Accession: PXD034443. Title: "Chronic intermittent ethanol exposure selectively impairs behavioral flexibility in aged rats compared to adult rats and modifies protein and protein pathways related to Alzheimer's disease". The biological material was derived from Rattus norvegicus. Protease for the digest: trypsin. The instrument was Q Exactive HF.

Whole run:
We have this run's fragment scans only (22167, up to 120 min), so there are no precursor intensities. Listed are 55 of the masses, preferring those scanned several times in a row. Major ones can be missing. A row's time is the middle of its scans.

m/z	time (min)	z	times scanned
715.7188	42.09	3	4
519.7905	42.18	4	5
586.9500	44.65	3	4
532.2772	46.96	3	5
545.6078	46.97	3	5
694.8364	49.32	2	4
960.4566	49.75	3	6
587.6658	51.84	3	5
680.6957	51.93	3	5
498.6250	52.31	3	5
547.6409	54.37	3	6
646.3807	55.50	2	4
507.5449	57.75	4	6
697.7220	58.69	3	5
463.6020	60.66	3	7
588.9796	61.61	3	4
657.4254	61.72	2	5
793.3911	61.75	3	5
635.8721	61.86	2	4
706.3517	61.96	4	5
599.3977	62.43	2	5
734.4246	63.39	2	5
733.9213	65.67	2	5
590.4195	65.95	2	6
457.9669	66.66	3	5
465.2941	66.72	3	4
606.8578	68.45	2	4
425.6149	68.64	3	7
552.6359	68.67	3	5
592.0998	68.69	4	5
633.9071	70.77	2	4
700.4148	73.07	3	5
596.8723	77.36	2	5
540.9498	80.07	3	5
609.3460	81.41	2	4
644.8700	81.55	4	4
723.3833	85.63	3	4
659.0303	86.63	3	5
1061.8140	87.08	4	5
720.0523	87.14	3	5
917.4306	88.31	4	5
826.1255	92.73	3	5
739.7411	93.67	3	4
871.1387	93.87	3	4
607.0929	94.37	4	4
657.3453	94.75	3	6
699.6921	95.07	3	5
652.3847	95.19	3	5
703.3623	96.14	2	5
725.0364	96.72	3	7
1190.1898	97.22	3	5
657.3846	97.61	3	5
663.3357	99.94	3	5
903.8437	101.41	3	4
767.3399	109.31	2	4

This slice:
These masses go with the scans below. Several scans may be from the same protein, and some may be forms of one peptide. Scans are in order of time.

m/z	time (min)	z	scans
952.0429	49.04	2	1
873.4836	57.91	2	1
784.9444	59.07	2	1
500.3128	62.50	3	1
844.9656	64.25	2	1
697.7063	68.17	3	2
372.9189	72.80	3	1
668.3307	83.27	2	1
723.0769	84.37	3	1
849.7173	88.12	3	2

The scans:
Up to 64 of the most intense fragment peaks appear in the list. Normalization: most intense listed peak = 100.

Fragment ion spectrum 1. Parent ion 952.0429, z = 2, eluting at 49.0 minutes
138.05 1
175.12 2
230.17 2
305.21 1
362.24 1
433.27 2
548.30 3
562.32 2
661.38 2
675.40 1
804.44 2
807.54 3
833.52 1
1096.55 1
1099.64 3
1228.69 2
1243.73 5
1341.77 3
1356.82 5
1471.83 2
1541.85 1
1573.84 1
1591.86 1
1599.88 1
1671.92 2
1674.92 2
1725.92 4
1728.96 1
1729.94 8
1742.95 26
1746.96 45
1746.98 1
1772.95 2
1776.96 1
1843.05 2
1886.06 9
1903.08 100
Sequence: (tmtpro)-GAELEYESLK(tmtpro)R
Match probability: 0.90
Source protein: a variant or close relative of Unconventional myosin-Va (Myo5a, Q9QYF3)
Fragment annotation: 175.12 -> y1; 807.54 -> y4; 1099.64 -> y6; 1228.69 -> y7; 1341.77 -> y8; 1541.85 -> y10; 362.24 -> b1; 433.27 -> b2; 562.32 -> b3; 675.40 -> b4; 804.44 -> b5; 1096.55 -> b7; 1728.96 -> b10; 1903.08 -> parent; 305.21 -> intact tag

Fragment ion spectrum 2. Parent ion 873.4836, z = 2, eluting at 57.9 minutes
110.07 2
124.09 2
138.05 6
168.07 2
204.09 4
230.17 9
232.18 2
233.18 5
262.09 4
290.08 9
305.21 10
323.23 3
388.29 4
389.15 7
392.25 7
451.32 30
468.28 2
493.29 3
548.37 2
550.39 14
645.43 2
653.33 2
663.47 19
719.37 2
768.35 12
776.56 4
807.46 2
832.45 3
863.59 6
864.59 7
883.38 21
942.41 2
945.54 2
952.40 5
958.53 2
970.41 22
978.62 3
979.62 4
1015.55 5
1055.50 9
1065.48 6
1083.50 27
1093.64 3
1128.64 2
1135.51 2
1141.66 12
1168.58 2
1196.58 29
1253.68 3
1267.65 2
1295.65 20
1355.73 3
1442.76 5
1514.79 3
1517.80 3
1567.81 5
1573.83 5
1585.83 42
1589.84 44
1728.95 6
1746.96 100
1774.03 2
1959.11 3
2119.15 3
Sequence: (tmtpro)-STC(cam)DDSILVK(tmtpro)
Match probability: 0.98
Source protein: Hexokinase-1 (Hk1, P05708) (or a close relative)
Fragment annotation: 451.32 -> y1; 550.39 -> y2; 663.47 -> y3; 776.56 -> y4; 863.59 -> y5; 978.62 -> y6; 1093.64 -> y7; 1253.68 -> y8; 392.25 -> b1; 493.29 -> b2; 653.33 -> b3; 768.35 -> b4; 883.38 -> b5; 970.41 -> b6; 1083.50 -> b7; 1196.58 -> b8; 1295.65 -> b9; 952.40 -> b6-H2O; 1065.48 -> b7-H2O; 942.41 -> a6; 1055.50 -> a7; 1168.58 -> a8; 1267.65 -> a9; 262.09 -> internal-TC(cam); 305.21 -> intact tag; 979.62 -> y6 M+1

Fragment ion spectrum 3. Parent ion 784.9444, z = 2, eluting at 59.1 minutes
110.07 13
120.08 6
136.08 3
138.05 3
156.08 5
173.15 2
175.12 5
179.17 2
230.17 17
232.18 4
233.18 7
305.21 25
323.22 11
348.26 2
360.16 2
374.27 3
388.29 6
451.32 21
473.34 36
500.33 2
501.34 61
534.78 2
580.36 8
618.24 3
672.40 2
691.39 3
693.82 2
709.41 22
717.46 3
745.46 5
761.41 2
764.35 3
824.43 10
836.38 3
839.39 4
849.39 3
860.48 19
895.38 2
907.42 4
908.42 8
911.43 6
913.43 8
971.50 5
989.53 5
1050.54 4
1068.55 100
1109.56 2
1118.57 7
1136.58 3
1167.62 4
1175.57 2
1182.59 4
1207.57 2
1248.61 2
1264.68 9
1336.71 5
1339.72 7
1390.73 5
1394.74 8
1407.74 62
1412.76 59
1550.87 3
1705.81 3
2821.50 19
Sequence: (tmtpro)-PVPFDEEK(tmtpro)
Match probability: 0.99
Source protein: 1-phosphatidylinositol 4,5-bisphosphate phosphodiesterase gamma-1 (Plcg1, P10686)
Fragment annotation: 451.32 -> y1; 580.36 -> y2; 709.41 -> y3; 824.43 -> y4; 971.50 -> y5; 1068.55 -> y6; 534.78 -> y6^2; 1167.62 -> y7; 501.34 -> b2; 745.46 -> b4; 860.48 -> b5; 989.53 -> b6; 1118.57 -> b7; 691.39 -> y3-H2O; 1050.54 -> y6-H2O; 374.27 -> a1; 473.34 -> a2; 717.46 -> a4; 360.16 -> internal-PFD; 618.24 -> internal-PFDEE; 120.08 -> imm F; 305.21 -> intact tag

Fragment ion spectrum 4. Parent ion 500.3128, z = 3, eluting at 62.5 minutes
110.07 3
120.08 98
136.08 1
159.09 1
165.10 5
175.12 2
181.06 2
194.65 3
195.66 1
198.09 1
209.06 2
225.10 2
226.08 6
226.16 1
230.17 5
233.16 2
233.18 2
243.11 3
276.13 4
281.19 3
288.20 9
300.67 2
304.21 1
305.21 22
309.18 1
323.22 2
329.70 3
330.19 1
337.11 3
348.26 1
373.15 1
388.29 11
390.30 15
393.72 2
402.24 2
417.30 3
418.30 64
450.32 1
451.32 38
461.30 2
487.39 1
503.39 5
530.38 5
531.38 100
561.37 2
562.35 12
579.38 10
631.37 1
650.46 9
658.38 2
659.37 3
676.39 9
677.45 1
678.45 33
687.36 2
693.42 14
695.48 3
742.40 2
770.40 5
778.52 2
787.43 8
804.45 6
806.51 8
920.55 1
Sequence: (tmtpro)-ILFQNQK(tmtpro)
Match probability: 0.99
Source protein: LDL receptor related protein 1B (Lrp1b, F1M443)
Fragment annotation: 451.32 -> y1; 226.16 -> y1^2; 579.38 -> y2; 693.42 -> y3; 418.30 -> b1; 531.38 -> b2; 678.45 -> b3; 806.51 -> b4; 920.55 -> b5; 561.37 -> y2-H2O; 562.35 -> y2-NH3; 676.39 -> y3-NH3; 804.45 -> y4-NH3; 390.30 -> a1; 503.39 -> a2; 650.46 -> a3; 778.52 -> a4; 243.11 -> internal-QN; 276.13 -> internal-FQ; 120.08 -> imm F; 305.21 -> intact tag

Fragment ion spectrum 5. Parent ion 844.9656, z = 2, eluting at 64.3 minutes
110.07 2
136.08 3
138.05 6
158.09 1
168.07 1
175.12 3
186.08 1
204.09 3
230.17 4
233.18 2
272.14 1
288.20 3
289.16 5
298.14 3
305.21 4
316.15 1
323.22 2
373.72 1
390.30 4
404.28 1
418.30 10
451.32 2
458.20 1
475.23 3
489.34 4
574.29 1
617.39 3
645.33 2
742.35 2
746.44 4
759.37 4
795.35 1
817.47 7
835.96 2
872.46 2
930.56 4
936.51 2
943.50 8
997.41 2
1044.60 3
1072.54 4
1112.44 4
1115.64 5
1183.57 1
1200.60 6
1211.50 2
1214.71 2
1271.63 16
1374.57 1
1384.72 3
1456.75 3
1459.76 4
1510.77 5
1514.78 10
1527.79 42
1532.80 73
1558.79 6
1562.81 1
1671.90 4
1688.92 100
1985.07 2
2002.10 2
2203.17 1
Sequence: (tmtpro)-LAQEAINAVGEGGR
Match probability: 0.99
Source protein: EEF1A lysine methyltransferase 1 (RGD1306762_predicted, A6KHC3)
Fragment annotation: 175.12 -> y1; 289.16 -> y3; 475.23 -> y5; 574.29 -> y6; 645.33 -> y7; 759.37 -> y8; 872.46 -> y9; 943.50 -> y10; 1072.54 -> y11; 1200.60 -> y12; 1271.63 -> y13; 418.30 -> b1; 489.34 -> b2; 617.39 -> b3; 746.44 -> b4; 817.47 -> b5; 930.56 -> b6; 1044.60 -> b7; 1115.64 -> b8; 1214.71 -> b9; 158.09 -> y1-NH3; 272.14 -> y3-NH3; 458.20 -> y5-NH3; 742.35 -> y8-NH3; 1183.57 -> y12-NH3; 390.30 -> a1; 835.96 -> parent-H2O^2; 1688.92 -> parent; 305.21 -> intact tag

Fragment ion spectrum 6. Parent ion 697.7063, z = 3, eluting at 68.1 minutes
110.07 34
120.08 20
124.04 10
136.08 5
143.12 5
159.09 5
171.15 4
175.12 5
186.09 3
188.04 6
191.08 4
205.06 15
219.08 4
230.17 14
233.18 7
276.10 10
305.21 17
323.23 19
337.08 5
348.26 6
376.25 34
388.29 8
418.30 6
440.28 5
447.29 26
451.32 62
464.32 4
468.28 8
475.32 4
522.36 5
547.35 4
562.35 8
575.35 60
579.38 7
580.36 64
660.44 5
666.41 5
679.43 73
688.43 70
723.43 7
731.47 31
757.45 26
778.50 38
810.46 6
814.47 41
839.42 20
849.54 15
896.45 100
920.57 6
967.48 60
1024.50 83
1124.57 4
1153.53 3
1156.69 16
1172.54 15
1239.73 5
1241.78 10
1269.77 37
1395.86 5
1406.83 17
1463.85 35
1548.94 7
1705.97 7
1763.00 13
Sequence: (tmtpro)-AAQLC(triox)GAGM(ox)AAVVEK(tmtpro)
Match probability: 0.90
Source protein: Hexokinase-1 (Hk1, P05708)
Fragment annotation: 451.32 -> y1; 580.36 -> y2; 679.43 -> y3; 778.50 -> y4; 849.54 -> y5; 920.57 -> y6; 376.25 -> b1; 447.29 -> b2; 575.35 -> b3; 688.43 -> b4; 839.42 -> b5; 896.45 -> b6; 967.48 -> b7; 1024.50 -> b8; 562.35 -> y2-H2O; 1153.53 -> b9-H2O; 348.26 -> a1; 547.35 -> a3; 660.44 -> a4; 186.09 -> internal-GAG; 191.08 -> internal-M(ox)A-CO; 205.06 -> internal-GM(ox); 219.08 -> internal-M(ox)A; 276.10 -> internal-AGM(ox); 337.08 -> internal-C(triox)GAG; 305.21 -> intact tag

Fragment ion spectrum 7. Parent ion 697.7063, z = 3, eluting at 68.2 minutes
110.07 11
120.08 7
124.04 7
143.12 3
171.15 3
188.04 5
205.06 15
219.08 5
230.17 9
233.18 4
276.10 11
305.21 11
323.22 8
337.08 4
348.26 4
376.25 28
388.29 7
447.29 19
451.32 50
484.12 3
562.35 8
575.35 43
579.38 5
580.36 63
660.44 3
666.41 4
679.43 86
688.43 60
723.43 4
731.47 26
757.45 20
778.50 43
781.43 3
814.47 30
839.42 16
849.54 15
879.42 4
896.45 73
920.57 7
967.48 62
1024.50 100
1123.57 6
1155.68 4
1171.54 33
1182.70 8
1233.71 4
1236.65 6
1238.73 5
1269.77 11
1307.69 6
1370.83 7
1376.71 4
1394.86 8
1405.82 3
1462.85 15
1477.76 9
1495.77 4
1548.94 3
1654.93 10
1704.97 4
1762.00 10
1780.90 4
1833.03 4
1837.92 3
The same precursor as scan 6 and at about the same time. The peaks in common include that scan's b7, b8, y1, y2, y3, y4, y5 and y6.
Sequence: (tmtpro)-AAQLC(triox)GAGM(ox)AAVVEK(tmtpro)
Match probability: 0.90
Source protein: Hexokinase-1 (Hk1, P05708)
Fragment annotation: 451.32 -> y1; 580.36 -> y2; 679.43 -> y3; 778.50 -> y4; 849.54 -> y5; 920.57 -> y6; 376.25 -> b1; 447.29 -> b2; 575.35 -> b3; 688.43 -> b4; 839.42 -> b5; 896.45 -> b6; 967.48 -> b7; 1024.50 -> b8; 1171.54 -> b9; 562.35 -> y2-H2O; 879.42 -> b6-NH3; 348.26 -> a1; 660.44 -> a4; 205.06 -> internal-GM(ox); 219.08 -> internal-M(ox)A; 276.10 -> internal-AGM(ox); 337.08 -> internal-C(triox)GAG; 305.21 -> intact tag

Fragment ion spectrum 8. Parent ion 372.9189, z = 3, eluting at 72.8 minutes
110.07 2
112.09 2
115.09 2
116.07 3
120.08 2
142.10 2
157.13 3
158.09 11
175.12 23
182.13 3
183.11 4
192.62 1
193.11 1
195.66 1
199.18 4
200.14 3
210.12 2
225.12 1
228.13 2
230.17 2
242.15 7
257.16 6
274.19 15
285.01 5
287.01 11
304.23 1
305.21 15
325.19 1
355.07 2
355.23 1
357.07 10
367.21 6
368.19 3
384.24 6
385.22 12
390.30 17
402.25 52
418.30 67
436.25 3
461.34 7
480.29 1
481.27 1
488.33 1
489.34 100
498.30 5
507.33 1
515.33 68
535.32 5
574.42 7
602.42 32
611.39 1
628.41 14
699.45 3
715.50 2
Sequence: (tmtpro)-LALLQVR
Match probability: 0.99
Source protein: Hexokinase-1 (Hk1, P05708) (or a close relative)
Fragment annotation: 175.12 -> y1; 274.19 -> y2; 402.25 -> y3; 515.33 -> y4; 628.41 -> y5; 699.45 -> y6; 418.30 -> b1; 489.34 -> b2; 602.42 -> b3; 715.50 -> b4; 158.09 -> y1-NH3; 257.16 -> y2-NH3; 384.24 -> y3-H2O; 385.22 -> y3-NH3; 193.11 -> y3-NH3^2; 498.30 -> y4-NH3; 611.39 -> y5-NH3; 390.30 -> a1; 461.34 -> a2; 574.42 -> a3; 200.14 -> internal-QV-CO; 228.13 -> internal-QV; 242.15 -> internal-LQ; 355.23 -> internal-LLQ; 112.09 -> imm R-NH3; 305.21 -> intact tag

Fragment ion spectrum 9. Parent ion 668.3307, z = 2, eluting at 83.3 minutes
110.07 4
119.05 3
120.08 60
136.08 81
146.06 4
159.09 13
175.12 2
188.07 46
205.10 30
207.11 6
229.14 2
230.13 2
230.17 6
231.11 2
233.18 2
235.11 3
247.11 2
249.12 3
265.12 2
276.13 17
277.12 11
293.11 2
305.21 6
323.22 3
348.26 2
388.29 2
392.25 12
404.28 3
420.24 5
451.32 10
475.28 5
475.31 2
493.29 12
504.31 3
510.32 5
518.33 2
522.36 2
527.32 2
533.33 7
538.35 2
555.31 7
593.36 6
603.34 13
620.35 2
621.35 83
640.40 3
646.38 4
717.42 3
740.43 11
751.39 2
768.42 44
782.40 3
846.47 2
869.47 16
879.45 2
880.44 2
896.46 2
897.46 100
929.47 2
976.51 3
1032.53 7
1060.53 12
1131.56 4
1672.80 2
Sequence: (tmtpro)-STQFEYAW
Match probability: 0.99
Source protein: Mitochondrial fission 1 protein (Fis1, P84817)
Fragment annotation: 205.10 -> y1; 276.13 -> y2; 392.25 -> b1; 493.29 -> b2; 621.35 -> b3; 768.42 -> b4; 897.46 -> b5; 1060.53 -> b6; 1131.56 -> b7; 475.28 -> b2-H2O; 603.34 -> b3-H2O; 751.39 -> b4-NH3; 879.45 -> b5-H2O; 880.44 -> b5-NH3; 593.36 -> a3; 740.43 -> a4; 869.47 -> a5; 1032.53 -> a6; 207.11 -> internal-YA-CO; 235.11 -> internal-YA; 249.12 -> internal-FE-CO; 265.12 -> internal-EY-CO; 277.12 -> internal-FE; 293.11 -> internal-EY; 120.08 -> imm F; 136.08 -> imm Y; 159.09 -> imm W; 305.21 -> intact tag

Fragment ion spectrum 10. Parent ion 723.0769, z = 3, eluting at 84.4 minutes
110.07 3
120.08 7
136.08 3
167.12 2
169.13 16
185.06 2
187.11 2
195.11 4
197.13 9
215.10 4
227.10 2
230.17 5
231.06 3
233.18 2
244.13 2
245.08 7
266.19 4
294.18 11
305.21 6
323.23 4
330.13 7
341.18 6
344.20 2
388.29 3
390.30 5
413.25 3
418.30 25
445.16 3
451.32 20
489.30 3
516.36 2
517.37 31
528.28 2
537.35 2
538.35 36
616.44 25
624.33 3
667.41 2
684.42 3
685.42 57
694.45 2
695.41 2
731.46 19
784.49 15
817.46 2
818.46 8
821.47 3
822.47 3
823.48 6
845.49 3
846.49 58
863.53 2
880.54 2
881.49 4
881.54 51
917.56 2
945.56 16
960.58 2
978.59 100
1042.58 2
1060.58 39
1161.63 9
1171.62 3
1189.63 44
Sequence: (tmtpro)-IVVDDVDEPPVFSK(tmtpro)
Match probability: 0.99
Source protein: Cadherin-6 (Cdh6, P55280)
Fragment annotation: 451.32 -> y1; 538.35 -> y2; 685.42 -> y3; 784.49 -> y4; 881.54 -> y5; 978.59 -> y6; 418.30 -> b1; 517.37 -> b2; 616.44 -> b3; 731.46 -> b4; 846.49 -> b5; 945.56 -> b6; 1060.58 -> b7; 1189.63 -> b8; 667.41 -> y3-H2O; 863.53 -> y5-H2O; 960.58 -> y6-H2O; 1042.58 -> b7-H2O; 1171.62 -> b8-H2O; 390.30 -> a1; 917.56 -> a6; 1161.63 -> a8; 167.12 -> internal-PP-CO; 169.13 -> internal-PV-CO; 187.11 -> internal-VD-CO; 195.11 -> internal-PP; 197.13 -> internal-PV; 215.10 -> internal-VD; 227.10 -> internal-EP; 231.06 -> internal-DD; 245.08 -> internal-DE; 294.18 -> internal-PPV; 330.13 -> internal-VDD; 344.20 -> internal-PVF; 445.16 -> internal-DDVD; 528.28 -> internal-PPVFS; 120.08 -> imm F; 305.21 -> intact tag

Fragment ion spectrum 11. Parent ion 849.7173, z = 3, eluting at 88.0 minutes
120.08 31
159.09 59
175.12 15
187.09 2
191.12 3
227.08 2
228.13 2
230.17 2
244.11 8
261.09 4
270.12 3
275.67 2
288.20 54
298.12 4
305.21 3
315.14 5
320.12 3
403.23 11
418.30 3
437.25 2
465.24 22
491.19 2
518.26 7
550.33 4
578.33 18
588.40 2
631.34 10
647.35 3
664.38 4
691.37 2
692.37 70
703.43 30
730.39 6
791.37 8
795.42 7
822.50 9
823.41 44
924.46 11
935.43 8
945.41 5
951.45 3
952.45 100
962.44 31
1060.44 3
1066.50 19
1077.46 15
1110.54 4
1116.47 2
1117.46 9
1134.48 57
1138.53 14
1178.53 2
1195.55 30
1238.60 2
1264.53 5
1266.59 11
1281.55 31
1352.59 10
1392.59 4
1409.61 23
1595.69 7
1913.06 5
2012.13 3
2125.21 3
Sequence: (tmtpro)-C(cam)INMEWGAFGDNGC(cam)LDDIR
Match probability: 0.99
Source protein: Hexokinase-1 (Hk1, P05708)
Fragment annotation: 175.12 -> y1; 288.20 -> y2; 403.23 -> y3; 518.26 -> y4; 631.34 -> y5; 791.37 -> y6; 962.44 -> y8; 1077.46 -> y9; 1134.48 -> y10; 1281.55 -> y11; 1352.59 -> y12; 1409.61 -> y13; 1595.69 -> y14; 465.24 -> b1; 578.33 -> b2; 692.37 -> b3; 823.41 -> b4; 952.45 -> b5; 1138.53 -> b6; 1195.55 -> b7; 1266.59 -> b8; 945.41 -> y8-NH3; 1060.44 -> y9-NH3; 1116.47 -> y10-H2O; 1117.46 -> y10-NH3; 1264.53 -> y11-NH3; 1392.59 -> y13-NH3; 935.43 -> b5-NH3; 1178.53 -> b7-NH3; 437.25 -> a1; 550.33 -> a2; 664.38 -> a3; 795.42 -> a4; 924.46 -> a5; 1110.54 -> a6; 1238.60 -> a8; 228.13 -> internal-IN; 244.11 -> internal-WG; 261.09 -> internal-ME; 315.14 -> internal-WGA; 320.12 -> internal-FGD; 120.08 -> imm F; 159.09 -> imm W; 305.21 -> intact tag

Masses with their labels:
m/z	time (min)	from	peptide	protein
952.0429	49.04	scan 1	(tmtpro)-GAELEYESLK(tmtpro)R	a variant or close relative of Myo5a
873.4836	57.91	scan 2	(tmtpro)-STC(cam)DDSILVK(tmtpro)	Hk1 (or a close relative)
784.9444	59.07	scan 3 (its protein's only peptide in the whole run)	(tmtpro)-PVPFDEEK(tmtpro)	Plcg1 (rests on one peptide)
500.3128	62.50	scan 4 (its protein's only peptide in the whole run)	(tmtpro)-ILFQNQK(tmtpro)	Lrp1b (rests on one peptide)
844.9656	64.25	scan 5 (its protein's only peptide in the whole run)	(tmtpro)-LAQEAINAVGEGGR	EEF1A lysine methyltransferase 1 (A6KHC3) (rests on one peptide)
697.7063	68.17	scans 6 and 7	(tmtpro)-AAQLC(triox)GAGM(ox)AAVVEK(tmtpro)	Hk1
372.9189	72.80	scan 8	(tmtpro)-LALLQVR	Hk1 (or a close relative)
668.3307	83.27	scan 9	(tmtpro)-STQFEYAW	Fis1
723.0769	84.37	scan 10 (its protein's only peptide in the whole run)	(tmtpro)-IVVDDVDEPPVFSK(tmtpro)	Cdh6 (rests on one peptide)
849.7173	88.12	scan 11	(tmtpro)-C(cam)INMEWGAFGDNGC(cam)LDDIR	Hk1

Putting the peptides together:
- Scans 2, 6, 7, 8 and 11: 4 peptides of Hexokinase-1 (Hk1, P05708). These scans cover residues 704-722, 795-801, 811-820 and 830-844 of its 918 residues. 2 of the peptides could also come from a close relative.